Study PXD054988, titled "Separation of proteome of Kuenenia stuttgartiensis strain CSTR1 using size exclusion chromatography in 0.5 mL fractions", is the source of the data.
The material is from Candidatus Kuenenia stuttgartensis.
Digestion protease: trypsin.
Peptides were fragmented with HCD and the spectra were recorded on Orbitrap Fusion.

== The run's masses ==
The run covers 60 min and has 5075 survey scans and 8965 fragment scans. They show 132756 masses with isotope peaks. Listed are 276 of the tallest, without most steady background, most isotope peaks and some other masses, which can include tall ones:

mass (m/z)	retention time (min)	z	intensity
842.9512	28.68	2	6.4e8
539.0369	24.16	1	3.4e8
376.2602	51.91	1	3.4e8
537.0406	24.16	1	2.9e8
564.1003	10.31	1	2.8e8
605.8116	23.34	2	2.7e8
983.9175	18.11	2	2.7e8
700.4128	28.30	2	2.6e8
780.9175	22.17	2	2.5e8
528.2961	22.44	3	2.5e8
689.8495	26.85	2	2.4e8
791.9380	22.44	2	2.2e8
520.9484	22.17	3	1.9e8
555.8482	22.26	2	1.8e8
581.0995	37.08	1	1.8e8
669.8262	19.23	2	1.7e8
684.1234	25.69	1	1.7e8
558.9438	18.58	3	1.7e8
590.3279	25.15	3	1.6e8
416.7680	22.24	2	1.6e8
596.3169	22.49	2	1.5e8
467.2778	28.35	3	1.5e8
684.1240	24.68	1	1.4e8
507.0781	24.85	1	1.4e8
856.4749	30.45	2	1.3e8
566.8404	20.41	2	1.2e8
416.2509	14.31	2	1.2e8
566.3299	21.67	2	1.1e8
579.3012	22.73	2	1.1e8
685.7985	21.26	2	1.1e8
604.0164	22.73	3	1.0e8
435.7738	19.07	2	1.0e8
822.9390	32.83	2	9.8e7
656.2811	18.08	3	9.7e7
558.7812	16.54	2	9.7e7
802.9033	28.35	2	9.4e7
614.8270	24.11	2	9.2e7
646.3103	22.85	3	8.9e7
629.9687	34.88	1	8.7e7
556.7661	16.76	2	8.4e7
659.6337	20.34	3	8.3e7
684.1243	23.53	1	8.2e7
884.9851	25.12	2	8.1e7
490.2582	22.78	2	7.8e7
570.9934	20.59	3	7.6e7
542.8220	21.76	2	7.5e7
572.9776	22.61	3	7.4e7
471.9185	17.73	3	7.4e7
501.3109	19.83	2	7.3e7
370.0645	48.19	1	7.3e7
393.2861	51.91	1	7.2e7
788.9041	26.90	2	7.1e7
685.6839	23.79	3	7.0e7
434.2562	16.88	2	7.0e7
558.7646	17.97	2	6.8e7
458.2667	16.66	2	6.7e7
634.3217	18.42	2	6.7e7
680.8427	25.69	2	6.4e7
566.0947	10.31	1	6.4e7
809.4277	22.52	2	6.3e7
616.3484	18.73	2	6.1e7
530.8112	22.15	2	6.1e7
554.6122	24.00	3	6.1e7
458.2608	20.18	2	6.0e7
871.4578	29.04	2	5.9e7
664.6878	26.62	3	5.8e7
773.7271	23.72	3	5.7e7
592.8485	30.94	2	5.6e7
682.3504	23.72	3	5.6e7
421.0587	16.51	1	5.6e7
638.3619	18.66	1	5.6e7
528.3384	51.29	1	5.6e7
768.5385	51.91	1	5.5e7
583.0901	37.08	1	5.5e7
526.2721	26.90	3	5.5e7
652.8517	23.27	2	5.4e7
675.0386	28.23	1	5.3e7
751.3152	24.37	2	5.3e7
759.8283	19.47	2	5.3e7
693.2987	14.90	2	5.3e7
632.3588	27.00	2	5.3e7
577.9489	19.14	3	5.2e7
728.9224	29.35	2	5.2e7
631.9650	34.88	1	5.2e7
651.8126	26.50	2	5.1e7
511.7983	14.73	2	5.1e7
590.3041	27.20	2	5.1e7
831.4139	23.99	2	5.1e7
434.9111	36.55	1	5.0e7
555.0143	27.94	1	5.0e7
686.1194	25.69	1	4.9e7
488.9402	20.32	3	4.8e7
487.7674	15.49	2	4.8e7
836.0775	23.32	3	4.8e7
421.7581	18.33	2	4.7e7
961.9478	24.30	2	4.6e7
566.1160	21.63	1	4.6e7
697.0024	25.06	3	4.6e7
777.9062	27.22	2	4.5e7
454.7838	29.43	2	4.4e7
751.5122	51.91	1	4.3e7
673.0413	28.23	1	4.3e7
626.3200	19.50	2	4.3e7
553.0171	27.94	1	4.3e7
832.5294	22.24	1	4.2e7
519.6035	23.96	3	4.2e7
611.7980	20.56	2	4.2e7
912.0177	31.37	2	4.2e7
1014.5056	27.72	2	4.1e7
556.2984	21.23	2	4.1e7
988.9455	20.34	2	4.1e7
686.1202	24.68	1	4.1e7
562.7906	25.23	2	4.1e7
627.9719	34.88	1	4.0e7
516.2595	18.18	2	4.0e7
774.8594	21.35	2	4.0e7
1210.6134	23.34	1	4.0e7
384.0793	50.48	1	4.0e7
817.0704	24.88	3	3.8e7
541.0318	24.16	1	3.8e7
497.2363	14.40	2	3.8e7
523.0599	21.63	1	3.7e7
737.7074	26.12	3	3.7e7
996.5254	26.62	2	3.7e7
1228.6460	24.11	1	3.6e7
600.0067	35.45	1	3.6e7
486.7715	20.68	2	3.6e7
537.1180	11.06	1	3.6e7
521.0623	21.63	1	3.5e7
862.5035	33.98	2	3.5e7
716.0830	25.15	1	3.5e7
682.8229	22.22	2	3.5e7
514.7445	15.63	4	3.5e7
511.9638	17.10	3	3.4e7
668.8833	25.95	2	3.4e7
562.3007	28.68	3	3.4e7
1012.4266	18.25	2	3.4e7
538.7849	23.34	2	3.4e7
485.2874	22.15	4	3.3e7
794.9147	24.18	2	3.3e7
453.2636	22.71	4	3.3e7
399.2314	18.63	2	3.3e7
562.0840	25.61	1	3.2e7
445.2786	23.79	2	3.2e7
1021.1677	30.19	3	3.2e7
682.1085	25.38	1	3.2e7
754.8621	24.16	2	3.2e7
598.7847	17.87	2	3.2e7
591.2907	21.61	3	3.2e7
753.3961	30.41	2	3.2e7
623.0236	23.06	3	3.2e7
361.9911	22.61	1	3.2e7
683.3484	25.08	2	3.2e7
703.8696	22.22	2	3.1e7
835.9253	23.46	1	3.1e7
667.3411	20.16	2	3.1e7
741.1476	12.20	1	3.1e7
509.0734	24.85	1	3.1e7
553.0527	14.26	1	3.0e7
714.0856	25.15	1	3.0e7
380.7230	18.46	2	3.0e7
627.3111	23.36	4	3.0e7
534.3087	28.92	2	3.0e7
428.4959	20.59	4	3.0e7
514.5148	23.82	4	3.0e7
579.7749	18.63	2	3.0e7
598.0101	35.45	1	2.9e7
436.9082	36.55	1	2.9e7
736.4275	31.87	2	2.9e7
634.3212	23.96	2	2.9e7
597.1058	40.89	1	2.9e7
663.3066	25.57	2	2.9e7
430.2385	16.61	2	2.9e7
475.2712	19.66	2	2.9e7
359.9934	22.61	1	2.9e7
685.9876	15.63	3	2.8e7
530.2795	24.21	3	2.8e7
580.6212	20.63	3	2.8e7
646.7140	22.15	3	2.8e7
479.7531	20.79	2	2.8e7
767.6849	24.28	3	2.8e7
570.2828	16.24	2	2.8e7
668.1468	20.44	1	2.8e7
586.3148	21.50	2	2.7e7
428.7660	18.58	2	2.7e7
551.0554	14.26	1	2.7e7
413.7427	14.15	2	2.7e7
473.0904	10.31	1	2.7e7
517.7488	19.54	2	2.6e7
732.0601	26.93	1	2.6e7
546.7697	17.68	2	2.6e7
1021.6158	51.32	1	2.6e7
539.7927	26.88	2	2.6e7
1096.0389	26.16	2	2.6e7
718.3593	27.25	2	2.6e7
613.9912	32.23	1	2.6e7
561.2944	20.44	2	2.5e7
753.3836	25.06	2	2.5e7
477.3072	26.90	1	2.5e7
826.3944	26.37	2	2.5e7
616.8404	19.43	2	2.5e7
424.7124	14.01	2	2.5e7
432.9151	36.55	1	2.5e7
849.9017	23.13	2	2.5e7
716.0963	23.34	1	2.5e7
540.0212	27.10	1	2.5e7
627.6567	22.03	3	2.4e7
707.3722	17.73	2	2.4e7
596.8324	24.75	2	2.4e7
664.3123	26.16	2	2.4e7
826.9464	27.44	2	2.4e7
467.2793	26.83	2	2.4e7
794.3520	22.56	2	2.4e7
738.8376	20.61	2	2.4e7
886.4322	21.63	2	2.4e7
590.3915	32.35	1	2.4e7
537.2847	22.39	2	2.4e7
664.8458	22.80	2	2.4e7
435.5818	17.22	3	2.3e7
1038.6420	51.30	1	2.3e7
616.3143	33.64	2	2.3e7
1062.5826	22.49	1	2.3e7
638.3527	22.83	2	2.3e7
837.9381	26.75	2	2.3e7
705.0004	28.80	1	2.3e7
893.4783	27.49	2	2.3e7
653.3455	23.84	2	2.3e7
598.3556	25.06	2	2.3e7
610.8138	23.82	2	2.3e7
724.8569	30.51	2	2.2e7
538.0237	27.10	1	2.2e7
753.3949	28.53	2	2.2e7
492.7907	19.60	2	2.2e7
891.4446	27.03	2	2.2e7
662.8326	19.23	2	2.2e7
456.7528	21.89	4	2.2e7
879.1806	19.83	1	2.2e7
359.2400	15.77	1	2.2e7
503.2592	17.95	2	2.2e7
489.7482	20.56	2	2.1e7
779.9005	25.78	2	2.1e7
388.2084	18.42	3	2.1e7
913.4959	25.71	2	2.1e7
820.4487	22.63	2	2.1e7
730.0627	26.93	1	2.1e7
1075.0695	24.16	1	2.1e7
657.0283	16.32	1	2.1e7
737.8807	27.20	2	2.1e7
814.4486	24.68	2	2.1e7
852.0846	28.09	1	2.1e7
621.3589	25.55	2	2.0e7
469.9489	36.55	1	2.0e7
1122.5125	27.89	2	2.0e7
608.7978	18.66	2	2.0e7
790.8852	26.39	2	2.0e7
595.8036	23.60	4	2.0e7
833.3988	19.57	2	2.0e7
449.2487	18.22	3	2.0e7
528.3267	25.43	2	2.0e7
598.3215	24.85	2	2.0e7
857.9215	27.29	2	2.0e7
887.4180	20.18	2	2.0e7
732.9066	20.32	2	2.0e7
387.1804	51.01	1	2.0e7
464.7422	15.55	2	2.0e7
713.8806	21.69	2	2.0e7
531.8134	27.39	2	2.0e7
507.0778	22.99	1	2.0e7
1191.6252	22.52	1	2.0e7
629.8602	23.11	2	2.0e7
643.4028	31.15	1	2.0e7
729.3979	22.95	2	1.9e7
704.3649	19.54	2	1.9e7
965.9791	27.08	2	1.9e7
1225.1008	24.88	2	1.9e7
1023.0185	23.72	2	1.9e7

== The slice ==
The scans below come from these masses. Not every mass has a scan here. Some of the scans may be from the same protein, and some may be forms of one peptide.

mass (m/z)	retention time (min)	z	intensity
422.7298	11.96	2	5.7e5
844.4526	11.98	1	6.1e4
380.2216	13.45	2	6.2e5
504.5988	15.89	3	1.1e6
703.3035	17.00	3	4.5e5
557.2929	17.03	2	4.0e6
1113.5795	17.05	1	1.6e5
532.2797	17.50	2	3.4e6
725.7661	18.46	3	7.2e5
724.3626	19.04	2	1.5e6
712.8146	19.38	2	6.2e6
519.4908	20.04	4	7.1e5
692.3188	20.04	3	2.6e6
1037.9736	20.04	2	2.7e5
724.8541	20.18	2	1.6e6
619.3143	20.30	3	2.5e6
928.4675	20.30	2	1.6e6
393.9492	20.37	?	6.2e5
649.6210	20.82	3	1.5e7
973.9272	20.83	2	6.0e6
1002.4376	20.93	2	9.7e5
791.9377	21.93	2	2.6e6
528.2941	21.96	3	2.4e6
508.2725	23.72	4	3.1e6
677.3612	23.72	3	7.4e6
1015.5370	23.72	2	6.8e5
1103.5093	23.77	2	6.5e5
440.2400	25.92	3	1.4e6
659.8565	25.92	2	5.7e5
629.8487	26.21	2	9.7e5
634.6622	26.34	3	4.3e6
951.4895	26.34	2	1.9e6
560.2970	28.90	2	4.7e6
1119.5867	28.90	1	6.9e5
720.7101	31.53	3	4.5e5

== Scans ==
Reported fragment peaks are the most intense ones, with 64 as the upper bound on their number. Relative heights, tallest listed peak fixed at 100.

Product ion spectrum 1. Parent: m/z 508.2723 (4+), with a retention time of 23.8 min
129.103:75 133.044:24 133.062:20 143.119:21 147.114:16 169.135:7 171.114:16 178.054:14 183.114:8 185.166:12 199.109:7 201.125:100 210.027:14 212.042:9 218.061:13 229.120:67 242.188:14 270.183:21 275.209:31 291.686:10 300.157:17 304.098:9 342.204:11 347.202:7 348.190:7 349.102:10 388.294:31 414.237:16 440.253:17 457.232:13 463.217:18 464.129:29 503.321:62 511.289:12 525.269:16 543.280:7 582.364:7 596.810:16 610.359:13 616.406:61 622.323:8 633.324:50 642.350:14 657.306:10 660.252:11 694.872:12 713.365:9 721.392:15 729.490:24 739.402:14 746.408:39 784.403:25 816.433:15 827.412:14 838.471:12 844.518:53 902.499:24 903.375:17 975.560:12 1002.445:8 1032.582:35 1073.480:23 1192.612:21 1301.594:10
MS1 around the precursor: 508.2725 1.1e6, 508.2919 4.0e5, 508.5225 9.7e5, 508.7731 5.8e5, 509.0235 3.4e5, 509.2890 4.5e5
Best candidate: VEAVKDPVC(+57.02)GMDIIDIKK
Confidence: secure, 99%
Other possibilities: none in contention
Source protein: Exported protein (KsCSTR_31820, A0A6G7GSY7, Kuenenia stuttgartiensis)
Fragment assignments:
ion	m/z
y1-H2O	129.103
immonium C(cam)	133.044
internal-AV-CO	143.119
y1	147.114
internal-AV	171.114
a2	201.125
internal-C(+57.02)G	218.061
b2	229.120
internal-IK	242.188
y2	275.209
b3	300.157
internal-GMD	304.098
internal-DII	342.204
internal-C(+57.02)GM	349.102
y3	388.294
internal-AVKD	414.237
internal-VKDP	440.253
internal-DIID	457.232
internal-C(+57.02)GMD	464.129
y4	503.321
y10++	596.810
y5	616.406
b6	642.350
internal-PVC(+57.02)GMD	660.252
y12++	694.872
b7-H2O	721.392
y6	729.490
b7	739.402
y14++	816.433
b8	838.471
y7	844.518
y8	975.560
y9	1032.582
y10	1192.612
b12	1301.594

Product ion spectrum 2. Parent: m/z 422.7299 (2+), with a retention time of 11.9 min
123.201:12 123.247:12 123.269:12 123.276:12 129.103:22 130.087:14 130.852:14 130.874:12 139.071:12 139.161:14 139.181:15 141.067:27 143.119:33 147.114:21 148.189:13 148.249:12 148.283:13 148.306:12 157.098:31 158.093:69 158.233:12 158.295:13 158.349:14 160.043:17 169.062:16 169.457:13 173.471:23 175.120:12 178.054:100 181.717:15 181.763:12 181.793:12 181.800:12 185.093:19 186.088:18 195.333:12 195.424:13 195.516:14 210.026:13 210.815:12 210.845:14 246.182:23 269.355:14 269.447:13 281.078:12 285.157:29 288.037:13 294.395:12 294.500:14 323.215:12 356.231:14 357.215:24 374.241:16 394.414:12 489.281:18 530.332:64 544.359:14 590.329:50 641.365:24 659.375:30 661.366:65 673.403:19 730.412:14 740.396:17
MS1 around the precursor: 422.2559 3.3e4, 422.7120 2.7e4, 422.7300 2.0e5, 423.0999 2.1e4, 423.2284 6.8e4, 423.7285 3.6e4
Best candidate: NAEGVQVK
Confidence: secure, 99%
Other possibilities: none in contention
Source protein: Nitrite:nitrate oxidoreductase subunit gamma (narI, A0A6G7GKX0, Kuenenia stuttgartiensis)
Fragment assignments:
ion	m/z
y1-H2O	129.103
y1-NH3	130.087
y1	147.114
a2	158.093
b2-NH3	169.062
b2	186.088
y2	246.182
internal-GVQ	285.157
y3-H2O	356.231
y3-NH3	357.215
y3	374.241
y5	530.332
y6-H2O	641.365
y6	659.375
y7	730.412

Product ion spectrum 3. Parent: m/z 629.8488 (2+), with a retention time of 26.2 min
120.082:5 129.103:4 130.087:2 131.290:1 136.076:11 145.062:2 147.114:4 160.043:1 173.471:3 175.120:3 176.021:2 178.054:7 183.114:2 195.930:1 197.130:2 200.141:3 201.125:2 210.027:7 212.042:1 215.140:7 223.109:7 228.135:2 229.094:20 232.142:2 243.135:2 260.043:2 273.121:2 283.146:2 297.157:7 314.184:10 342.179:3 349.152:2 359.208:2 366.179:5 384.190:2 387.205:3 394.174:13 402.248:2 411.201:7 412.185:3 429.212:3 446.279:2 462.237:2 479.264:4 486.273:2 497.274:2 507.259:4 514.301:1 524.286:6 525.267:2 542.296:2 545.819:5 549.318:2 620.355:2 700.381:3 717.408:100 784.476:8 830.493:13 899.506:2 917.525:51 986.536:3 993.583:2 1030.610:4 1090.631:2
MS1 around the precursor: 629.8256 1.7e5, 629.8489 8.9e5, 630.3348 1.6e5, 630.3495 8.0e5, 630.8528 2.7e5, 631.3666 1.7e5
Best candidate: GGNISIPAFAVGR
Confidence: secure, 99%
Other possibilities: none in contention
Source protein: Metallo-beta-lactamase family protein, RNA-specific (KsCSTR_01520, Q1PV03, Kuenenia stuttgartiensis)
Fragment assignments:
ion	m/z
immonium F	120.082
y1	175.120
internal-IS-H2O	183.114
internal-NI-CO	200.141
internal-IS	201.125
internal-NI	228.135
b3	229.094
y2	232.142
y3-NH3	314.184
b4	342.179
y7++	359.208
internal-PAFA	387.205
y4	402.248
b5-H2O	411.201
b5-NH3	412.185
b5	429.212
internal-PAFAV	486.273
a6	514.301
b6-H2O	524.286
b6-NH3	525.267
b6	542.296
y5	549.318
y6	620.355
y7-NH3	700.381
y7	717.408
y8	830.493
y9	917.525
y10	1030.610

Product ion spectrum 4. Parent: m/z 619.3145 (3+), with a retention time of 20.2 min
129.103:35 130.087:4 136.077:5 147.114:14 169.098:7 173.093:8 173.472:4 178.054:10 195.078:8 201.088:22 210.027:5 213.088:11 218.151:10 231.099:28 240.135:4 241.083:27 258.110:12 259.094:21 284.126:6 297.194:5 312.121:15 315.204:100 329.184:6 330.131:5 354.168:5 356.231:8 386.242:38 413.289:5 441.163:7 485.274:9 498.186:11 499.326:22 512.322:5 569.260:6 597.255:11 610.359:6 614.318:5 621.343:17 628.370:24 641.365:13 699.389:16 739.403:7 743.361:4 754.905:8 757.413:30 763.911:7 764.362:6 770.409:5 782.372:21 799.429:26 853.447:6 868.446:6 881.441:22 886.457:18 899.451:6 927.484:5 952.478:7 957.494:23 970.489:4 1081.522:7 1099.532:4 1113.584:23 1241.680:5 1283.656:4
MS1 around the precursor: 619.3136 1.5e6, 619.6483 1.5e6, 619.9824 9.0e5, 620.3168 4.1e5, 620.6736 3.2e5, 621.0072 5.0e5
Best candidate: EEAEGVKGVAEEELAPAK
Confidence: secure, 99%
Other possibilities: none in contention
Source protein: Nitrite:nitrate oxidoreductase subunit gamma (narI, A0A6G7GKX0, Kuenenia stuttgartiensis)
Fragment assignments:
ion	m/z
y1-H2O	129.103
y1-NH3	130.087
y1	147.114
internal-AP	169.098
internal-EA-CO	173.093
internal-EA	201.088
y2	218.151
a2	231.099
internal-APA	240.135
b2-H2O	241.083
internal-AEG	258.110
b2	259.094
y3-H2O	297.194
b3-H2O	312.121
y3	315.204
b3	330.131
internal-KGVA	356.231
y4	386.242
b4-H2O	441.163
b5-H2O	498.186
y5	499.326
b6-H2O	597.255
y6-H2O	610.359
y12++	621.343
y6	628.370
y14++	699.389
y7-H2O	739.403
b7	743.361
y15-H2O++	754.905
y7	757.413
y15++	763.911
b8-H2O	782.372
y16++	799.429
y8-H2O	868.446
b9-H2O	881.441
y8	886.457
b9	899.451
b10-H2O	952.478
y9	957.494
b10	970.489
b11-H2O	1081.522
b11	1099.532
y11	1113.584
y12	1241.680

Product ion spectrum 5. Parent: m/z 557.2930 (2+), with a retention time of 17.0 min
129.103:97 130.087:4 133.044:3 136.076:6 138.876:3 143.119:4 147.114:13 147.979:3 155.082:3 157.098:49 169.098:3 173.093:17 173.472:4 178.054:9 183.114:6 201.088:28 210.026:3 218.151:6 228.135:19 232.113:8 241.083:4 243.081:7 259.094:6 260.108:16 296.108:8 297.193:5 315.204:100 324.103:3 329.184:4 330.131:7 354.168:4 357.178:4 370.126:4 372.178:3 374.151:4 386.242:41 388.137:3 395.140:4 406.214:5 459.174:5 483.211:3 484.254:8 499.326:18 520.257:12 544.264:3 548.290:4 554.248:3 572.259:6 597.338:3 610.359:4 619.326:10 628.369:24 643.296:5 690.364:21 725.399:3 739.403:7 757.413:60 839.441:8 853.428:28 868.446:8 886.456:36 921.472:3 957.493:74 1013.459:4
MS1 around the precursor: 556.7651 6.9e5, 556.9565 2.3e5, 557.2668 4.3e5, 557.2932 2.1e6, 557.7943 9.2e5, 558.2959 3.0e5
Against scan 4, this peptide measures about 742.35 Da lighter. Recurring here: scan 4's y2, y3, y4, y5, y6, y7, y8 and y9. Shifted by that mass: scan 4's b9 to 157.098 (b2 here), b10 to 228.135 (b3 here), b11 to 357.178 (b4 here).
Best candidate: GVAEEELAPAK
Confidence: secure, 99%
Other possibilities: none in contention
Source protein: Nitrite:nitrate oxidoreductase subunit gamma (narI, A0A6G7GKX0, Kuenenia stuttgartiensis)
Fragment assignments:
ion	m/z
a2	129.103
y1-NH3	130.087
y1	147.114
b2	157.098
internal-AP	169.098
internal-AE-CO	173.093
internal-AE	201.088
y2	218.151
b3	228.135
internal-EE-H2O	241.083
internal-EE	259.094
y3-H2O	297.193
y3	315.204
a4	329.184
internal-AEE	330.131
internal-EEL-H2O	354.168
b4	357.178
internal-EEE-H2O	370.126
internal-EEL	372.178
y4	386.242
internal-EEE	388.137
internal-AEEE	459.174
y5	499.326
precursor-H2O++	548.290
y6-H2O	610.359
y6	628.369
y7-H2O	739.403
y7	757.413
y8-H2O	868.446
y8	886.456
y9	957.493
Another precursor seems to contribute: VC(+57.02)YAVNC(+57.02)VK (2+, m/z 556.76): b2 260.108, y3 406.214, y4 520.257, y5 619.326, y6 690.364, y7 853.428, y8 1013.459

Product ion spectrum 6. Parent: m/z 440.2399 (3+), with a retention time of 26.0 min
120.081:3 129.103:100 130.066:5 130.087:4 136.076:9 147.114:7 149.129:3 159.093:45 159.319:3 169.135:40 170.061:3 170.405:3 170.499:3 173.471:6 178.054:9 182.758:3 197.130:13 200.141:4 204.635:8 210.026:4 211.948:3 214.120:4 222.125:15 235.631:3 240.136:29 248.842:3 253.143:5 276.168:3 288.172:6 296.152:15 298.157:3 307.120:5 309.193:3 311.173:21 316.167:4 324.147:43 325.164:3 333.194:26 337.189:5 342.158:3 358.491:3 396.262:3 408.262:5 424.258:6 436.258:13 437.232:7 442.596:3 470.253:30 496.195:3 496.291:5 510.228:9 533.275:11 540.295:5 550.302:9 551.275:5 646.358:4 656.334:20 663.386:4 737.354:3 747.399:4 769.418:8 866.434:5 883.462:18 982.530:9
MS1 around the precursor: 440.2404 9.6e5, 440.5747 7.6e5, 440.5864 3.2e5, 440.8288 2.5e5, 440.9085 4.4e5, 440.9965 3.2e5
Best candidate: (-17.03)-QKPVNLWHWK
Confidence: secure, 99%
Other possibilities: none in contention
Source protein: Nitrite:nitrate oxidoreductase subunit gamma (narI, A0A6G7GKX0, Kuenenia stuttgartiensis)
Fragment assignments:
ion	m/z
y1-H2O	129.103
y1-NH3	130.087
y1	147.114
immonium W	159.093
internal-PV-CO	169.135
internal-PV	197.130
internal-VN	214.120
b2-H2O	222.125
y3++	235.631
b2	240.136
internal-WH-CO	296.152
a3	309.193
internal-PVN	311.173
y2-NH3	316.167
internal-WH	324.147
y2	333.194
b3	337.189
a4	408.262
internal-PVNL	424.258
b4	436.258
internal-LWH	437.232
y3	470.253
internal-WHW	510.228
b5-NH3	533.275
y8++	540.295
b5	550.302
internal-NLWH	551.275
b6-NH3	646.358
y4	656.334
b6	663.386
internal-PVNLWH	747.399
y5	769.418
y6-NH3	866.434
y6	883.462
y7	982.530

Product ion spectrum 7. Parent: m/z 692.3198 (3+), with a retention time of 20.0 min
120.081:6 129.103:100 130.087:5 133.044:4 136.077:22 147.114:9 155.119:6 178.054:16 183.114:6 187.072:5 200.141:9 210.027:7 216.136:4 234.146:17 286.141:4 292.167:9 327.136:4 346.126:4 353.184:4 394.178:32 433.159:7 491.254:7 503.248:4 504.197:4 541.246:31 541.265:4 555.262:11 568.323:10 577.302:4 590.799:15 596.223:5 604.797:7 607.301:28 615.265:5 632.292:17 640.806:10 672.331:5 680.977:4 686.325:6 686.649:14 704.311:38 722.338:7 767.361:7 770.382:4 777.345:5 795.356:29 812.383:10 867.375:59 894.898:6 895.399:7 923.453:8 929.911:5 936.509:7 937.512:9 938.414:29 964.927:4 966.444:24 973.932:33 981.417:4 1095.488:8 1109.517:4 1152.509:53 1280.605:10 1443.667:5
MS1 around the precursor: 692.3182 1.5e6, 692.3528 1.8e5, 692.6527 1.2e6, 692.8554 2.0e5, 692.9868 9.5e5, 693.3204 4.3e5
Best candidate: KASSEEYKGEVYYFC(+57.02)SK
Confidence: secure, 99%
Other possibilities: none in contention
Source protein: Exported protein (KsCSTR_31820, A0A6G7GSY7, Kuenenia stuttgartiensis)
Fragment assignments:
ion	m/z
immonium F	120.081
y1-H2O	129.103
y1-NH3	130.087
immonium C(cam)	133.044
immonium Y	136.077
y1	147.114
b2-NH3	183.114
internal-GE	187.072
b2	200.141
y2-H2O	216.136
y2	234.146
internal-GEV	286.141
internal-YK	292.167
internal-YY	327.136
internal-SEE	346.126
y3	394.178
internal-SSEE	433.159
b5	503.248
y4	541.246
b10++	555.262
b11++	604.797
b6-NH3	615.265
b6	632.292
y10++	640.806
b12++	686.325
precursor-NH3+++	686.649
y5	704.311
y11++	722.338
a7	767.361
b7-H2O	777.345
b7	795.356
y6	867.375
y14++	894.898
y14++ isotope	895.399
b8	923.453
y15++	938.414
b16++	964.927
y7	966.444
y16++	973.932
y8	1095.488
b10	1109.517
y9	1152.509
y10	1280.605
y11	1443.667

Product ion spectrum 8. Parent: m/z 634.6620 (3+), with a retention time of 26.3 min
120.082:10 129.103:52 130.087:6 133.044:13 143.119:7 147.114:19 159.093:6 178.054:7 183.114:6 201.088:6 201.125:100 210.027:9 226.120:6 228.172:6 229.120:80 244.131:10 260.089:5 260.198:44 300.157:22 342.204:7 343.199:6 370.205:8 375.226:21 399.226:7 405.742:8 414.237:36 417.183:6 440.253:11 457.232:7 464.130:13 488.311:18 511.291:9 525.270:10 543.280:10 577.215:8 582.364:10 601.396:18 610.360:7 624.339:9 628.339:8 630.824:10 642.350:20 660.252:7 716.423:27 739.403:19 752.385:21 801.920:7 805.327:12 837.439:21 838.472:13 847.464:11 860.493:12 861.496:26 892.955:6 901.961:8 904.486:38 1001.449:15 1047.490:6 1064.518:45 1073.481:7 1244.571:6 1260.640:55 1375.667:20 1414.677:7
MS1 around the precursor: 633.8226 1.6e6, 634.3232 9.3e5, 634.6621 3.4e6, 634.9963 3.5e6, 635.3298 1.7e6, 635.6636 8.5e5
Against scan 1, this peptide measures about 128.10 Da lighter. The peaks in common include scan 1's b2, b3, b6, b7, b8 and y1. Moved by the same mass: scan 1's y3 to 260.198 (y2 here), y4 to 375.226 (y3 here), y5 to 488.311 (y4 here), y6 to 601.396 (y5 here), y7 to 716.423 (y6 here).
Best candidate: VEAVKDPVC(+57.02)GMDIIDIK
Confidence: secure, 99%
Other possibilities: none in contention
Source protein: Exported protein (KsCSTR_31820, A0A6G7GSY7, Kuenenia stuttgartiensis)
Fragment assignments:
ion	m/z
y1-H2O	129.103
y1-NH3	130.087
immonium C(cam)	133.044
y1	147.114
internal-EA	201.088
a2	201.125
internal-VK	228.172
b2	229.120
internal-KD	244.131
y2	260.198
b3	300.157
internal-DII	342.204
internal-VKD	343.199
b7++	370.205
y3	375.226
b4	399.226
internal-AVKD	414.237
internal-GMDI	417.183
internal-VKDP	440.253
internal-DIID	457.232
internal-C(+57.02)GMD	464.130
y4	488.311
y5	601.396
b6-H2O	624.339
y11++	630.824
b6	642.350
internal-PVC(+57.02)GMD	660.252
y6	716.423
b7	739.403
y13++	752.385
y14++	801.920
y15++	837.439
b8	838.472
y7	847.464
y16-H2O++	892.955
y16++	901.961
y8	904.486
y9-NH3	1047.490
y9	1064.518
y11	1260.640
y12	1375.667
b13	1414.677

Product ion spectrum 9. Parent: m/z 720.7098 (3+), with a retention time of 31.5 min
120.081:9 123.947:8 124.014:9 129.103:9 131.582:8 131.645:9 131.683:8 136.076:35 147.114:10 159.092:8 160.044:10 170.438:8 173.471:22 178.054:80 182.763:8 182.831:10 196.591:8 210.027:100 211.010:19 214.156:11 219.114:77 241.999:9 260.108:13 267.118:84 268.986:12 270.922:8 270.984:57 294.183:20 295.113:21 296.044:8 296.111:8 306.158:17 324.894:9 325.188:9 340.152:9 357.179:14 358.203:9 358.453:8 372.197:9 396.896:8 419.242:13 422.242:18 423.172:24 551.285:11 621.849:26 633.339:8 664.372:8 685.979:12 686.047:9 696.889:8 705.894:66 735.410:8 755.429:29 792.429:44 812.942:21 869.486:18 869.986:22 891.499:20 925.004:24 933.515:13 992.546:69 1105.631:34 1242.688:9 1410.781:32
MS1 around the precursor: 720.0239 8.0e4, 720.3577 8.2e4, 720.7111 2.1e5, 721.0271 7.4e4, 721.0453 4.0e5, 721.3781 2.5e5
Best candidate: YMQIDVPAHITVGALEGAFK
Confidence: secure, 99%
Other possibilities: none in contention
Source protein: Nitrite:nitrate oxidoreductase subunit gamma (narI, A0A6G7GKX0, Kuenenia stuttgartiensis)
Fragment assignments:
ion	m/z
immonium F	120.081
y1-H2O	129.103
immonium Y	136.076
y1	147.114
internal-AF	219.114
internal-MQ	260.108
a2	267.118
y2	294.183
b2	295.113
internal-PAH	306.158
internal-QID	357.179
internal-PAHI	419.242
y4	422.242
b3	423.172
y5	551.285
y12++	621.849
y6	664.372
y14-H2O++	696.889
y14++	705.894
y7	735.410
y15++	755.429
y8	792.429
y16++	812.942
y17++	869.486
y17++ isotope	869.986
y9	891.499
y18-NH3++	925.004
y18++	933.515
y10	992.546
y11	1105.631
y12	1242.688
y14	1410.781

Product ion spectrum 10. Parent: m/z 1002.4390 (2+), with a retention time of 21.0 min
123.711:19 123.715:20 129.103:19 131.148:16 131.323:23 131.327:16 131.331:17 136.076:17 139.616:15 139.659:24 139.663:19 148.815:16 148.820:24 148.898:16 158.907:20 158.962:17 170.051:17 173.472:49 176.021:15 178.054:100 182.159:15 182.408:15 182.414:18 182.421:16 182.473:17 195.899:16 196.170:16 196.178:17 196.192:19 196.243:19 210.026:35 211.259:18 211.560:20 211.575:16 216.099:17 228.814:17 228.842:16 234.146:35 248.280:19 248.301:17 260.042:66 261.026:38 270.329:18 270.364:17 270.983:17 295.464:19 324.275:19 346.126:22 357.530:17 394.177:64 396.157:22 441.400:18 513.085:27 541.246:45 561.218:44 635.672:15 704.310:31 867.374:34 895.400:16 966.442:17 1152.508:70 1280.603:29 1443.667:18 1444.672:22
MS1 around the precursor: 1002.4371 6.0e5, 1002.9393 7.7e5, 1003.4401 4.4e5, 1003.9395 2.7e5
Against scan 7, the neutral mass is about 71.07 Da lighter. Shared peaks include scan 7's y3, y4, y5, y6, y7, y9, y10 and y11. Moved by the same mass: that scan's b6 to 561.218 (b5 here).
Best candidate: (+57.02)-ASSEEYKGEVYYFC(+57.02)SK
Confidence: favoured, 70%
Other possibilities: none in contention
Source protein: Exported protein (KsCSTR_31820, A0A6G7GSY7, Kuenenia stuttgartiensis), if the peptide is right
Fragment assignments:
ion	m/z
y1-H2O	129.103
immonium Y	136.076
b2	216.099
y2	234.146
internal-SEE	346.126
y3	394.177
y4	541.246
b5	561.218
y5	704.310
y6	867.374
y7	966.442
y9	1152.508
y10	1280.603
y11	1443.667
y11 isotope	1444.672

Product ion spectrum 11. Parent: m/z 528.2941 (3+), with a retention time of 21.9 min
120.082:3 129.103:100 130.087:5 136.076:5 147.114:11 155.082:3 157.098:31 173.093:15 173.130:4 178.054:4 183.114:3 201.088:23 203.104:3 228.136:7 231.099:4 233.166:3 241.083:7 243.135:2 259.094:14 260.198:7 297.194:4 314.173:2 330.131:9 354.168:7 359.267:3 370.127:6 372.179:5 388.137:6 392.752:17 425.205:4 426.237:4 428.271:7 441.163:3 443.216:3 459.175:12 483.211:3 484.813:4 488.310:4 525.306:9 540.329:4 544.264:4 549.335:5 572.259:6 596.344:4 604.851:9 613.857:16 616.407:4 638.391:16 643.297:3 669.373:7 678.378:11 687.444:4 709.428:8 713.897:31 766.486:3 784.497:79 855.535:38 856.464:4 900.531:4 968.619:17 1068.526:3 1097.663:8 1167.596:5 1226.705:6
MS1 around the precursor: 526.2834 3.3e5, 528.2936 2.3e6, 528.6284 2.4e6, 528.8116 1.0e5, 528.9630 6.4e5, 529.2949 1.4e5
Against scan 5, the neutral mass is about 469.29 Da heavier. Shared peaks include scan 5's b2, b3 and y1. Shifted by that mass: that scan's y2 to 687.444 (y6 here), y3 to 784.497 (y7 here), y4 to 855.535 (y8 here), y5 to 968.619 (y9 here), y6 to 1097.663 (y10 here).
Best candidate: GVAEEELAPAKEVLK
Confidence: secure, 99%
Other possibilities: none in contention
Source protein: Nitrite:nitrate oxidoreductase subunit gamma (narI, A0A6G7GKX0, Kuenenia stuttgartiensis)
Fragment assignments:
ion	m/z
a2	129.103
y1-NH3	130.087
y1	147.114
b2	157.098
internal-AE-CO	173.093
internal-AE	201.088
b3	228.136
internal-EE-CO	231.099
internal-EE-H2O	241.083
internal-EL	243.135
internal-EE	259.094
y2	260.198
internal-PAK	297.194
internal-ELA	314.173
internal-AEE	330.131
internal-EEL-H2O	354.168
y3	359.267
internal-EEE-H2O	370.127
internal-EEL	372.179
internal-EEE	388.137
y7++	392.752
internal-PAKE	426.237
y8++	428.271
internal-EELA	443.216
internal-AEEE	459.175
y9++	484.813
y4	488.310
internal-PAKEV	525.306
y10-H2O++	540.329
y10++	549.335
y11-H2O++	604.851
y11++	613.857
y5	616.407
internal-PAKEVL	638.391
y12-H2O++	669.373
y12++	678.378
y6	687.444
y13++	713.897
y7-H2O	766.486
y7	784.497
y8	855.535
y9	968.619
y10	1097.663
y11	1226.705

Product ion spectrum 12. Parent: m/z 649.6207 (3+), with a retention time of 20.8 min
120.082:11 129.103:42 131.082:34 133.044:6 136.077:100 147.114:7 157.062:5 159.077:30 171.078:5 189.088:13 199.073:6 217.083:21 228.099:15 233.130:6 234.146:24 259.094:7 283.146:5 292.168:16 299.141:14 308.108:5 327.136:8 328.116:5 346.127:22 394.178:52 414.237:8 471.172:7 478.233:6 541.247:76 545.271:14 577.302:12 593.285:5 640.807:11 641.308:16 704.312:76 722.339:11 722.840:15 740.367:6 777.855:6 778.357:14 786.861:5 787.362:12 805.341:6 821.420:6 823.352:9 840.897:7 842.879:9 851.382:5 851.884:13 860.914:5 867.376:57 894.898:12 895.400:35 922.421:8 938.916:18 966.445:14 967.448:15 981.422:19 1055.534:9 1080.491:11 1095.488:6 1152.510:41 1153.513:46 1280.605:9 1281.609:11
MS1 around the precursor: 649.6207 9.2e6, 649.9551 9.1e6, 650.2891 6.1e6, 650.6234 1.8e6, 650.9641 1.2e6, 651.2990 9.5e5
Compared with scan 7, the neutral mass is about 128.10 Da lighter. Shared peaks include that scan's y6, y7, y8, y9, y10, y10++, y11++ and y14++. Moved by the same mass: that scan's b10 to 981.422 (b9 here).
Best candidate: ASSEEYKGEVYYFC(+57.02)SK
Confidence: secure, 99%
Other possibilities: none in contention
Source protein: Exported protein (KsCSTR_31820, A0A6G7GSY7, Kuenenia stuttgartiensis)
Fragment assignments:
ion	m/z
immonium F	120.082
y1-H2O	129.103
a2	131.082
immonium C(cam)	133.044
immonium Y	136.077
y1	147.114
b2	159.077
internal-SE-CO	189.088
internal-SE-H2O	199.073
internal-SE	217.083
b3-H2O	228.099
y2	234.146
internal-EE	259.094
internal-YK	292.168
internal-YY-CO	299.141
internal-FC(+57.02)	308.108
internal-YY	327.136
internal-SEE-H2O	328.116
internal-SEE	346.127
y3	394.178
internal-KGEV	414.237
internal-YFC(+57.02)	471.172
internal-EYKG	478.233
y4	541.247
y10++	640.807
y10++ isotope	641.308
y5	704.312
y11++	722.339
y11++ isotope	722.840
y12-H2O++	777.855
y12++	786.861
y13++	851.382
y6	867.376
y14++	894.898
y7	966.445
y7 isotope	967.448
b9	981.422
b10	1080.491
y8	1095.488
y9	1152.510
y9 isotope	1153.513
y10	1280.605
y10 isotope	1281.609

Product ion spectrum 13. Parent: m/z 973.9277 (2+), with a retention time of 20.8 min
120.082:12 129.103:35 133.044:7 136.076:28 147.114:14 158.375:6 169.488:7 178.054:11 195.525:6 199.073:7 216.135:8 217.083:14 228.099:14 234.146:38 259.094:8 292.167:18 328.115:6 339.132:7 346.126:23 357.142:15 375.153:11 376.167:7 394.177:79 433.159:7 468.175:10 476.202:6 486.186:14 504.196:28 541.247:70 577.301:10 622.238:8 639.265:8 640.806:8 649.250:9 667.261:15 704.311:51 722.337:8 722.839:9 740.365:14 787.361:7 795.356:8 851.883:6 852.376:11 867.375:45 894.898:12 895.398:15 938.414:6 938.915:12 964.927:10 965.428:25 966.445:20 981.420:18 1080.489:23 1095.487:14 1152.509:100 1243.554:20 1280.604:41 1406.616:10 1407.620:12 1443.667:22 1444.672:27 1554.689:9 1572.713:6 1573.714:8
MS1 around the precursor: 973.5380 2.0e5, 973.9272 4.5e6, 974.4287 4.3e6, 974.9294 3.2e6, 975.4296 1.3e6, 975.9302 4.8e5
Same neutral mass as scan 12, at another charge and at about the same time. Recurring here: that scan's y6, y7, y8, y9, y10, y10++, y11++ and y14++.
Best candidate: ASSEEYKGEVYYFC(+57.02)SK
Confidence: secure, 99%
Other possibilities: none in contention
Source protein: Exported protein (KsCSTR_31820, A0A6G7GSY7, Kuenenia stuttgartiensis)
Fragment assignments:
ion	m/z
immonium F	120.082
y1-H2O	129.103
immonium C(cam)	133.044
immonium Y	136.076
y1	147.114
internal-SE-H2O	199.073
y2-H2O	216.135
internal-SE	217.083
b3-H2O	228.099
y2	234.146
internal-EE	259.094
internal-YK	292.167
internal-SEE-H2O	328.115
internal-SEE	346.126
b4-H2O	357.142
b4	375.153
y3-H2O	376.167
y3	394.177
internal-SSEE	433.159
a5	476.202
b5-H2O	486.186
b5	504.196
y4	541.247
a6	639.265
y10++	640.806
b6-H2O	649.250
b6	667.261
y5	704.311
y11++	722.337
y11++ isotope	722.839
b7	795.356
b8	852.376
y6	867.375
y14++	894.898
y14++ isotope	895.398
y15++	938.414
y15++ isotope	938.915
precursor-H2O++	964.927
y7	966.445
b9	981.420
b10	1080.489
y8	1095.487
y9	1152.509
b11	1243.554
y10	1280.604
b12	1406.616
b12 isotope	1407.620
y11	1443.667
y11 isotope	1444.672
y12-H2O	1554.689
y12	1572.713
y12 isotope	1573.714

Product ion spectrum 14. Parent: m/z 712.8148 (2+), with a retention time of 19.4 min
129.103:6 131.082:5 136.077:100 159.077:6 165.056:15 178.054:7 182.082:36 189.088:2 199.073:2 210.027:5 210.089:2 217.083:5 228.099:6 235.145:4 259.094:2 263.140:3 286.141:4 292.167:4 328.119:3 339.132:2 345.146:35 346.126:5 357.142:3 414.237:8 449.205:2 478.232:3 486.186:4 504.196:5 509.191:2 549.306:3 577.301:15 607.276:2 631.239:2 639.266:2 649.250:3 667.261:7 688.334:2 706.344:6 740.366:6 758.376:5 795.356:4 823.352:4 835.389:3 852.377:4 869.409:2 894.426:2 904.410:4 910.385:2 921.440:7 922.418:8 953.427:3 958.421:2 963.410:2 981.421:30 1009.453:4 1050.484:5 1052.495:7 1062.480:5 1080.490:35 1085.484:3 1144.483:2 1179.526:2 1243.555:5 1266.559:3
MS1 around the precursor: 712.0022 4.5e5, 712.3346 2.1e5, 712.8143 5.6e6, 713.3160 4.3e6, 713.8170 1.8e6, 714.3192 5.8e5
Against scan 12, this peptide measures about 522.23 Da lighter. Shared peaks include that scan's b2, b9 and b10. Moved by the same mass: scan 12's y5 to 182.082 (y1 here), y6 to 345.146 (y2 here), y10 to 758.376 (y6 here).
Best candidate: ASSEEYKGEVYY
Confidence: secure, 99%
Other possibilities: none in contention
Source protein: Exported protein (KsCSTR_31820, A0A6G7GSY7, Kuenenia stuttgartiensis)
Fragment assignments:
ion	m/z
a2	131.082
immonium Y	136.077
b2	159.077
y1	182.082
internal-SE-CO	189.088
internal-SE-H2O	199.073
internal-SE	217.083
b3-H2O	228.099
internal-VY-CO	235.145
internal-EE	259.094
internal-VY	263.140
internal-GEV	286.141
internal-YK	292.167
y2	345.146
internal-SEE	346.126
b4-H2O	357.142
internal-KGEV	414.237
internal-GEVY	449.205
internal-EYKG	478.232
b5-H2O	486.186
b5	504.196
internal-SEEY	509.191
a6	639.266
b6-H2O	649.250
b6	667.261
y6-H2O	740.366
y6	758.376
b7	795.356
b8	852.377
y7-NH3	904.410
y7	921.440
a9	953.427
b9-H2O	963.410
b9	981.421
y8	1050.484
a10	1052.495
b10-H2O	1062.480
b10	1080.490
y9	1179.526
b11	1243.555
y10	1266.559

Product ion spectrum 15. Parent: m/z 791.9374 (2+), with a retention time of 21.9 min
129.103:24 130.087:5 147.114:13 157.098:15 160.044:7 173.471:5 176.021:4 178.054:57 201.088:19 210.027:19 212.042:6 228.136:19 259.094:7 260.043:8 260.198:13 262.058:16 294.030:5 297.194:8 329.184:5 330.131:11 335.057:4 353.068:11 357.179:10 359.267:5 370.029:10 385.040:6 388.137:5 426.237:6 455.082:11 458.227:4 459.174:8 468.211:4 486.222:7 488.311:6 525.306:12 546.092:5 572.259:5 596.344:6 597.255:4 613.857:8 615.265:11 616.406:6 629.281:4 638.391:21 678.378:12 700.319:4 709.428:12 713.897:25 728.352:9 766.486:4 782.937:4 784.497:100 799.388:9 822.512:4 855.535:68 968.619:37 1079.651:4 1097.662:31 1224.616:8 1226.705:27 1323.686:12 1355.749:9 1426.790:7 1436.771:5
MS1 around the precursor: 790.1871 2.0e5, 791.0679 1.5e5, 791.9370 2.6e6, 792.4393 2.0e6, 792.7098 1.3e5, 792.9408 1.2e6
Same neutral mass as scan 11, in a different charge state and at about the same time. Shared peaks include that scan's y7, y8, y9, y10, y11, y11++, y12++ and y13++.
Best candidate: GVAEEELAPAKEVLK
Confidence: secure, 99%
Other possibilities: none in contention
Source protein: Nitrite:nitrate oxidoreductase subunit gamma (narI, A0A6G7GKX0, Kuenenia stuttgartiensis)
Fragment assignments:
ion	m/z
a2	129.103
y1-NH3	130.087
y1	147.114
b2	157.098
internal-AE	201.088
b3	228.136
internal-EE	259.094
y2	260.198
internal-PAK	297.194
a4	329.184
internal-AEE	330.131
b4	357.179
y3	359.267
internal-EEE	388.137
internal-PAKE	426.237
a5	458.227
internal-AEEE	459.174
b5-H2O	468.211
b5	486.222
y4	488.311
internal-PAKEV	525.306
b6-H2O	597.255
y11++	613.857
b6	615.265
y5	616.406
internal-PAKEVL	638.391
y12++	678.378
y13++	713.897
b7	728.352
y7-H2O	766.486
precursor-H2O++	782.937
y7	784.497
b8	799.388
y8	855.535
y9	968.619
y10-H2O	1079.651
y10	1097.662
b12	1224.616
y11	1226.705
b13	1323.686
y12	1355.749
y13	1426.790
b14	1436.771

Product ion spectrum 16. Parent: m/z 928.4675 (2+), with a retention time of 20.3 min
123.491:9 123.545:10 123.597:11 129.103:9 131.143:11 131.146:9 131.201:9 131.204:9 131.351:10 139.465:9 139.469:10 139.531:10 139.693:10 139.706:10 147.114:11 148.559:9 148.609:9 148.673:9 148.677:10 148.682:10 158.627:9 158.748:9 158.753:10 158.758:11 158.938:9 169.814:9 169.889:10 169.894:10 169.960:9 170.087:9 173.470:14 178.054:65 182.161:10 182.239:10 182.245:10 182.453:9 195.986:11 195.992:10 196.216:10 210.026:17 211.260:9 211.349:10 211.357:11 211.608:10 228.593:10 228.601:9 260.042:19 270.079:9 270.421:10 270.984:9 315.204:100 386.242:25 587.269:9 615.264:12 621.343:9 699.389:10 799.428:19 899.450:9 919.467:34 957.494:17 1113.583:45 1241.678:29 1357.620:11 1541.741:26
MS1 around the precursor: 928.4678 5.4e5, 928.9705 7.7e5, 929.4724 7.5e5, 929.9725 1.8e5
Same neutral mass as scan 4, at another charge and at about the same time. The peaks in common include scan 4's y3, y4, y9, y11, y12, y12++, y14++ and y16++.
Best candidate: EEAEGVKGVAEEELAPAK
Confidence: secure, 99%
Other possibilities: none in contention
Source protein: Nitrite:nitrate oxidoreductase subunit gamma (narI, A0A6G7GKX0, Kuenenia stuttgartiensis)
Fragment assignments:
ion	m/z
y1-H2O	129.103
y1	147.114
y3	315.204
y4	386.242
a6	587.269
b6	615.264
y12++	621.343
y14++	699.389
y16++	799.428
b9	899.450
precursor-H2O++	919.467
y9	957.494
y11	1113.583
y12	1241.678
b13	1357.620
b15	1541.741

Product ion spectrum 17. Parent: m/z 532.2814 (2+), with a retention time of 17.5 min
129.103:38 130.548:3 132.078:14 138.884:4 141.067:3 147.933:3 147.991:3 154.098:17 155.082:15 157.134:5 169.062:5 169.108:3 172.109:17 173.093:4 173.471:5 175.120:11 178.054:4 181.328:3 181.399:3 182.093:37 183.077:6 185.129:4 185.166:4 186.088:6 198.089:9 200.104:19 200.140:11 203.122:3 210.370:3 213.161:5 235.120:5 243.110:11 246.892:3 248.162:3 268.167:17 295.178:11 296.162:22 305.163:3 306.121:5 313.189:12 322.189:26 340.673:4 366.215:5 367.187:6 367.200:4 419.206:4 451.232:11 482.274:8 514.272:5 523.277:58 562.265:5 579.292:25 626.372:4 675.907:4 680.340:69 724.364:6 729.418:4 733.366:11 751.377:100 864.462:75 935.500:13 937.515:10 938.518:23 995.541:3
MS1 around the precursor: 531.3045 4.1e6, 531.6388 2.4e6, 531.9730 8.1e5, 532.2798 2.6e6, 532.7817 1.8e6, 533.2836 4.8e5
Best candidate: QAIATQEFR
Confidence: secure, 99%
Other possibilities: none in contention
Source protein: Nitrite:nitrate oxidoreductase subunit gamma (narI, A0A6G7GKX0, Kuenenia stuttgartiensis)
Fragment assignments:
ion	m/z
internal-AT-H2O	155.082
internal-AI-CO	157.134
a2	172.109
internal-AT	173.093
y1	175.120
b2-H2O	182.093
b2-NH3	183.077
internal-AI	185.129
b2	200.104
b3-H2O	295.178
b3-NH3	296.162
y2-NH3	305.163
b3	313.189
y2	322.189
y5++	340.673
b4-H2O	366.215
y6-H2O++	367.187
b4-NH3	367.200
y3	451.232
precursor-H2O++	523.277
y4-NH3	562.265
y4	579.292
y5	680.340
b7-H2O	724.364
y6-H2O	733.366
y6	751.377
y7	864.462
y8	935.500

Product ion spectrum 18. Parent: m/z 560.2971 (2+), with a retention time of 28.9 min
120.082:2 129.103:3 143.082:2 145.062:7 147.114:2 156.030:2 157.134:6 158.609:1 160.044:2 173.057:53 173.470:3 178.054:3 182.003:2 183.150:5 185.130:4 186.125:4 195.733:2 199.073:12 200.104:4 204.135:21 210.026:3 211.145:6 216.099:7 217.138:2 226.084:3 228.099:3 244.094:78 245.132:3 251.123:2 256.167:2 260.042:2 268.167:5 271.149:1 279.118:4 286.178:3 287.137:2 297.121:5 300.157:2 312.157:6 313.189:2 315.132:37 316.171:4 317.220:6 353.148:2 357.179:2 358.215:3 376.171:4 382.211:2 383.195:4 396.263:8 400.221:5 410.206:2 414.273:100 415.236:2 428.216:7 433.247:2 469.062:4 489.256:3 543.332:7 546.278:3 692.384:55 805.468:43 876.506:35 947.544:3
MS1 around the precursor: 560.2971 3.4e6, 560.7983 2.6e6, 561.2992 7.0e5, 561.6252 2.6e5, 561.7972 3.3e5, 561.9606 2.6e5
Best candidate: DGAALMFPLGK
Confidence: secure, 99%
Other possibilities: none in contention
Source protein: Nitrite:nitrate oxidoreductase subunit gamma (narI, A0A6G7GKX0, Kuenenia stuttgartiensis)
Fragment assignments:
ion	m/z
immonium F	120.082
y1-H2O	129.103
internal-AA	143.082
a2	145.062
y1	147.114
internal-AL-CO	157.134
b2	173.057
internal-PL-CO	183.150
internal-AL	185.130
y2-H2O	186.125
internal-GAA	200.104
y2	204.135
internal-PL	211.145
a3	216.099
internal-LM-CO	217.138
b3-H2O	226.084
b3	244.094
internal-LM	245.132
internal-MF-CO	251.123
internal-AAL	256.167
internal-PLG	268.167
internal-MF	279.118
a4	287.137
b4-H2O	297.121
internal-GAAL	313.189
b4	315.132
internal-ALM	316.171
y3	317.220
internal-FPL	358.215
internal-MFP	376.171
y4-H2O	396.263
a5	400.221
b5-H2O	410.206
y4	414.273
internal-FPLG	415.236
b5	428.216
internal-LMFP	489.256
y6	692.384
y7	805.468
y8	876.506
y9	947.544

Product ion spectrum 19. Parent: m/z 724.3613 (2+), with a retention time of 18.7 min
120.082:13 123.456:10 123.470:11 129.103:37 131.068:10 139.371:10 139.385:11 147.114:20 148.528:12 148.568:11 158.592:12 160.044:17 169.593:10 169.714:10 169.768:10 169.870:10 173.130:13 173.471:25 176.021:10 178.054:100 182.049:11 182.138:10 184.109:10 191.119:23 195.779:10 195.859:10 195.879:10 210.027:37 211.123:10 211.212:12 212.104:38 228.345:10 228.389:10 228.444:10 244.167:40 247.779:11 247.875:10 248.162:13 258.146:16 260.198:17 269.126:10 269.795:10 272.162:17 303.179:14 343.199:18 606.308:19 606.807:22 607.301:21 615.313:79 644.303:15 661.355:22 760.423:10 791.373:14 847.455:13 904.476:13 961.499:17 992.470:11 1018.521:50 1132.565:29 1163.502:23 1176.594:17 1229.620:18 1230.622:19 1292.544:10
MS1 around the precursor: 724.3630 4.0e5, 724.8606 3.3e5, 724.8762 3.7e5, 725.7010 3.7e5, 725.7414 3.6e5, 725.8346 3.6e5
Best candidate: AFPNGGGSVNSAEIK
Confidence: secure, 99%
Other possibilities: none in contention
Source protein: Nitrite:nitrate oxidoreductase subunit gamma (narI, A0A6G7GKX0, Kuenenia stuttgartiensis)
Fragment assignments:
ion	m/z
immonium F	120.082
y1-H2O	129.103
y1	147.114
a2	191.119
y2	260.198
internal-PNG	269.126
y13-H2O++	606.308
y13-H2O++ isotope	606.807
y13++	615.313
y6	661.355
y7	760.423
y8	847.455
y9	904.476
y10	961.499
y11	1018.521
y12	1132.565
y13	1229.620
y13 isotope	1230.622

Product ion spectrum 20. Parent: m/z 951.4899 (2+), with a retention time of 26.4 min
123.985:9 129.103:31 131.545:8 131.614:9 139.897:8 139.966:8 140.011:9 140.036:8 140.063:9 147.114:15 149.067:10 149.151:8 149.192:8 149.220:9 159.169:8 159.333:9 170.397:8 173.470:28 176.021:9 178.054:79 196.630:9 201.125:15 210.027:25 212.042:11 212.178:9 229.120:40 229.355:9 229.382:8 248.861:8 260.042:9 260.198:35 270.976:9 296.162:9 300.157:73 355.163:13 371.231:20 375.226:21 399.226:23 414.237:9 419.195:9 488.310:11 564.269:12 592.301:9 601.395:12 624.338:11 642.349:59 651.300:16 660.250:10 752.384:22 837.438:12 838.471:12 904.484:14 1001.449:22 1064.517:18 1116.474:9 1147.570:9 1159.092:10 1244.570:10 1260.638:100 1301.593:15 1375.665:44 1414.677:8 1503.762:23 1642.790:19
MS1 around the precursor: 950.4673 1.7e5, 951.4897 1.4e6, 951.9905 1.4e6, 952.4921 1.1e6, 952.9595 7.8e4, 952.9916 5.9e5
The same neutral mass as scan 8, in a different charge state and at about the same time. Recurring here: scan 8's y4, y5, y8, y9, y11, y12, y13++ and y15++.
Best candidate: VEAVKDPVC(+57.02)GMDIIDIK
Confidence: secure, 99%
Other possibilities: none in contention
Source protein: Exported protein (KsCSTR_31820, A0A6G7GSY7, Kuenenia stuttgartiensis)
Fragment assignments:
ion	m/z
y1-H2O	129.103
y1	147.114
a2	201.125
b2	229.120
y2	260.198
b3	300.157
a4	371.231
y3	375.226
b4	399.226
internal-AVKD	414.237
y4	488.310
y5	601.395
b6-H2O	624.338
b6	642.349
b12++	651.300
internal-PVC(+57.02)GMD	660.250
y13++	752.384
y15++	837.438
b8	838.471
y8	904.484
y9	1064.517
y11	1260.638
b12	1301.593
y12	1375.665
b13	1414.677
y13	1503.762
b15	1642.790

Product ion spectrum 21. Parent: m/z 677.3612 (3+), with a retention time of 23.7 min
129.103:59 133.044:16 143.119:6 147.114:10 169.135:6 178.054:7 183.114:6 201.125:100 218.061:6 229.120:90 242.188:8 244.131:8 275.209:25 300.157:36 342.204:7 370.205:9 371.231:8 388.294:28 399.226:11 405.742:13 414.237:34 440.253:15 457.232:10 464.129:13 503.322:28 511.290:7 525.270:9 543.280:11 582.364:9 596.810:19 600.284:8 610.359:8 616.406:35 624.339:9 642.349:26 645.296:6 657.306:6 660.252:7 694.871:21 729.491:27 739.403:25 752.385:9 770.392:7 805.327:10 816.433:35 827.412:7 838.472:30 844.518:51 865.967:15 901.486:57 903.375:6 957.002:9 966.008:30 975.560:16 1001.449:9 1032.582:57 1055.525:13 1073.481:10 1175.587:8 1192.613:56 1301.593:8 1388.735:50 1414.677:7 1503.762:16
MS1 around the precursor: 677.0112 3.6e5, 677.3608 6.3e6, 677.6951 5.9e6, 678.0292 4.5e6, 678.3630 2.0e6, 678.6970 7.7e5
The same neutral mass as scan 1, at another charge and at about the same time. Shared peaks include that scan's y6, y7, y8, y9, y10, y10++, y12++ and y14++.
Best candidate: VEAVKDPVC(+57.02)GMDIIDIKK
Confidence: secure, 99%
Other possibilities: none in contention
Source protein: Exported protein (KsCSTR_31820, A0A6G7GSY7, Kuenenia stuttgartiensis)
Fragment assignments:
ion	m/z
y1-H2O	129.103
immonium C(cam)	133.044
y1	147.114
a2	201.125
internal-C(+57.02)G	218.061
b2	229.120
internal-IK	242.188
internal-KD	244.131
y2	275.209
b3	300.157
internal-DII	342.204
b7++	370.205
a4	371.231
y3	388.294
b4	399.226
internal-AVKD	414.237
internal-VKDP	440.253
internal-DIID	457.232
internal-C(+57.02)GMD	464.129
y4	503.322
y10++	596.810
y5	616.406
b6-H2O	624.339
b6	642.349
internal-PVC(+57.02)GMD	660.252
y12++	694.871
y6	729.491
b7	739.403
y13++	752.385
y14++	816.433
b8	838.472
y7	844.518
y15++	865.967
y16++	901.486
y17-H2O++	957.002
y17++	966.008
y8	975.560
y9	1032.582
b10	1055.525
y10-NH3	1175.587
y10	1192.613
b12	1301.593
y12	1388.735
b13	1414.677
y13	1503.762

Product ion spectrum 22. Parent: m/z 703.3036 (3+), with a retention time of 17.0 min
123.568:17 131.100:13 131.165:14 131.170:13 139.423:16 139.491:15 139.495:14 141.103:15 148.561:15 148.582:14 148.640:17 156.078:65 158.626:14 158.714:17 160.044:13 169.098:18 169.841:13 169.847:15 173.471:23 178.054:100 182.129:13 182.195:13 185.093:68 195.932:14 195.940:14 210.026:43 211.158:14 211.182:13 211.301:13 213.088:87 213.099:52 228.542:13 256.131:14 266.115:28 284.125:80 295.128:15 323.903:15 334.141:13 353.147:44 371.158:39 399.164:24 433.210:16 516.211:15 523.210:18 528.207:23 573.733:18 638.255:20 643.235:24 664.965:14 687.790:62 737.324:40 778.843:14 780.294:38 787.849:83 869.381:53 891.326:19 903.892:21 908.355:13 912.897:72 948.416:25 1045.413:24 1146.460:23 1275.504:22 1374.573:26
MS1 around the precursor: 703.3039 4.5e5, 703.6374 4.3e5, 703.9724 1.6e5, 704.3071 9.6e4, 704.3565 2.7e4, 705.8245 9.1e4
Best candidate: DPASYTVVETHQHDEGEGH
Confidence: secure, 99%
Other possibilities: none in contention
Source protein: Exported protein (KsCSTR_31820, A0A6G7GSY7, Kuenenia stuttgartiensis)
Fragment assignments:
ion	m/z
internal-PA-CO	141.103
y1	156.078
internal-PA	169.098
a2	185.093
b2	213.088
y2	213.099
a3	256.131
b3-H2O	266.115
b3	284.125
b4-H2O	353.147
b4	371.158
y4	399.164
b5-H2O	516.211
y9++	523.210
y5	528.207
y10++	573.733
y11++	638.255
y6	643.235
y18+++	664.965
y12++	687.790
y13++	737.324
y14-H2O++	778.843
y7	780.294
y14++	787.849
y15++	869.381
y8-NH3	891.326
y16-H2O++	903.892
y8	908.355
y16++	912.897
b17++	948.416
y9	1045.413
y10	1146.460
y11	1275.504
y12	1374.573

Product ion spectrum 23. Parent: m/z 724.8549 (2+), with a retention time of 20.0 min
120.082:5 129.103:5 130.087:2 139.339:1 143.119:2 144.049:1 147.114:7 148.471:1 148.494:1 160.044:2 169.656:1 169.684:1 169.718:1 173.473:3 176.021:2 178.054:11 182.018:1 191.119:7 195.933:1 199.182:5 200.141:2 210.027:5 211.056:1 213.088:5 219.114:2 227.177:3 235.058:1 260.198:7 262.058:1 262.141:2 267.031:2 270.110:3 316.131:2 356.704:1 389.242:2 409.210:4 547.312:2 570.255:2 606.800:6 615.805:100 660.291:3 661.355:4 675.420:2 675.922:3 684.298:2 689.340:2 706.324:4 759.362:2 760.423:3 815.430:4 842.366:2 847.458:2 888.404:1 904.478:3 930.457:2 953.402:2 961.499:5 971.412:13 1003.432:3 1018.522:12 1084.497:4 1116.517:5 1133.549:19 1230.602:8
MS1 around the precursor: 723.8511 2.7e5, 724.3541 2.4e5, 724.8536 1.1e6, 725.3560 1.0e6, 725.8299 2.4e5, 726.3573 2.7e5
Relative to scan 19, the neutral mass is about 0.99 Da heavier. Recurring here: scan 19's y1, y2, y6, y7, y8, y9, y10 and y11. Moved by the same mass, divided by the ion's charge: that scan's y12 to 1133.549, y13 to 1230.602, y13++ to 615.805.
Best candidate: AFPN(+0.98)GGGSVNSAEIK
Confidence: secure, 99%
Other possibilities: none in contention
Source protein: Nitrite:nitrate oxidoreductase subunit gamma (narI, A0A6G7GKX0, Kuenenia stuttgartiensis)
Fragment assignments:
ion	m/z
immonium F	120.082
y1-H2O	129.103
y1-NH3	130.087
y1	147.114
a2	191.119
internal-PN(+0.98)	213.088
b2	219.114
y2	260.198
internal-PN(+0.98)G	270.110
y3	389.242
y5	547.312
y13-H2O++	606.800
y13++	615.805
y6	661.355
y14++	689.340
y7	760.423
y8	847.458
y9	904.478
y10	961.499
y11	1018.522
y12-NH3	1116.517
y12	1133.549
y13	1230.602

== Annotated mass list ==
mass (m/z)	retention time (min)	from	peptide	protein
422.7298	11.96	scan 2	NAEGVQVK	narI
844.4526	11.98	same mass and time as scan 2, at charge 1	NAEGVQVK	narI
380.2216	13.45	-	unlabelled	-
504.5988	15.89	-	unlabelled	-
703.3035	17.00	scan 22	DPASYTVVETHQHDEGEGH	Exported protein (A0A6G7GSY7)
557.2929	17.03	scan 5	GVAEEELAPAK	narI
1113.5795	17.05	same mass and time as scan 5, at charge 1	GVAEEELAPAK	narI
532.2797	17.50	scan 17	QAIATQEFR	narI
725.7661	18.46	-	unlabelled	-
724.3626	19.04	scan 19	AFPNGGGSVNSAEIK	narI
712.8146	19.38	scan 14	ASSEEYKGEVYY	Exported protein (A0A6G7GSY7)
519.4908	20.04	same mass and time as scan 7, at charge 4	KASSEEYKGEVYYFC(+57.02)SK	Exported protein (A0A6G7GSY7)
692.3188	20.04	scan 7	KASSEEYKGEVYYFC(+57.02)SK	Exported protein (A0A6G7GSY7)
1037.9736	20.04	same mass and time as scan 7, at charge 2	KASSEEYKGEVYYFC(+57.02)SK	Exported protein (A0A6G7GSY7)
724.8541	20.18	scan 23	AFPN(+0.98)GGGSVNSAEIK	narI
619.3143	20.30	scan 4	EEAEGVKGVAEEELAPAK	narI
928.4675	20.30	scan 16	EEAEGVKGVAEEELAPAK	narI
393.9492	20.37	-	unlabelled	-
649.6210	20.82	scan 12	ASSEEYKGEVYYFC(+57.02)SK	Exported protein (A0A6G7GSY7)
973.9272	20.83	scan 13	ASSEEYKGEVYYFC(+57.02)SK	Exported protein (A0A6G7GSY7)
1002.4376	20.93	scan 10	(+57.02)-ASSEEYKGEVYYFC(+57.02)SK (uncertain)	Exported protein (A0A6G7GSY7), if the peptide is right
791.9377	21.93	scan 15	GVAEEELAPAKEVLK	narI
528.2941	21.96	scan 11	GVAEEELAPAKEVLK	narI
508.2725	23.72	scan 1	VEAVKDPVC(+57.02)GMDIIDIKK	Exported protein (A0A6G7GSY7)
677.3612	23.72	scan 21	VEAVKDPVC(+57.02)GMDIIDIKK	Exported protein (A0A6G7GSY7)
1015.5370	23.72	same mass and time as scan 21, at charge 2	VEAVKDPVC(+57.02)GMDIIDIKK	Exported protein (A0A6G7GSY7)
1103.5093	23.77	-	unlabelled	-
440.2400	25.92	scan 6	(-17.03)-QKPVNLWHWK	narI
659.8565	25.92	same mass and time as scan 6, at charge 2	(-17.03)-QKPVNLWHWK	narI
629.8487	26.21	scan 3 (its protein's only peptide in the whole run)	GGNISIPAFAVGR	Metallo-beta-lactamase family protein, RNA-specific (Q1PV03) (rests on one peptide)
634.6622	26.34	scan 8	VEAVKDPVC(+57.02)GMDIIDIK	Exported protein (A0A6G7GSY7)
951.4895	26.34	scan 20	VEAVKDPVC(+57.02)GMDIIDIK	Exported protein (A0A6G7GSY7)
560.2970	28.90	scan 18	DGAALMFPLGK	narI
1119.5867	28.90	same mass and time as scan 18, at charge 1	DGAALMFPLGK	narI
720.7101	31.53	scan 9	YMQIDVPAHITVGALEGAFK	narI

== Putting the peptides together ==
- Scans 1, 7, 8, 12, 13, 14, 20, 21 and 22: 6 peptides of Exported protein (KsCSTR_31820, A0A6G7GSY7, Kuenenia stuttgartiensis). These scans cover residues 59-92 and 101-119 of its 121 residues. Scan 10 may belong here too.
- Scans 2, 4, 5, 6, 9, 11, 15, 16, 17, 18, 19 and 23: 9 peptides of Nitrite:nitrate oxidoreductase subunit gamma (narI, A0A6G7GKX0, Kuenenia stuttgartiensis). These scans cover residues 28-49, 52-79, 86-100, 122-141 and 158-167 of its 321 residues.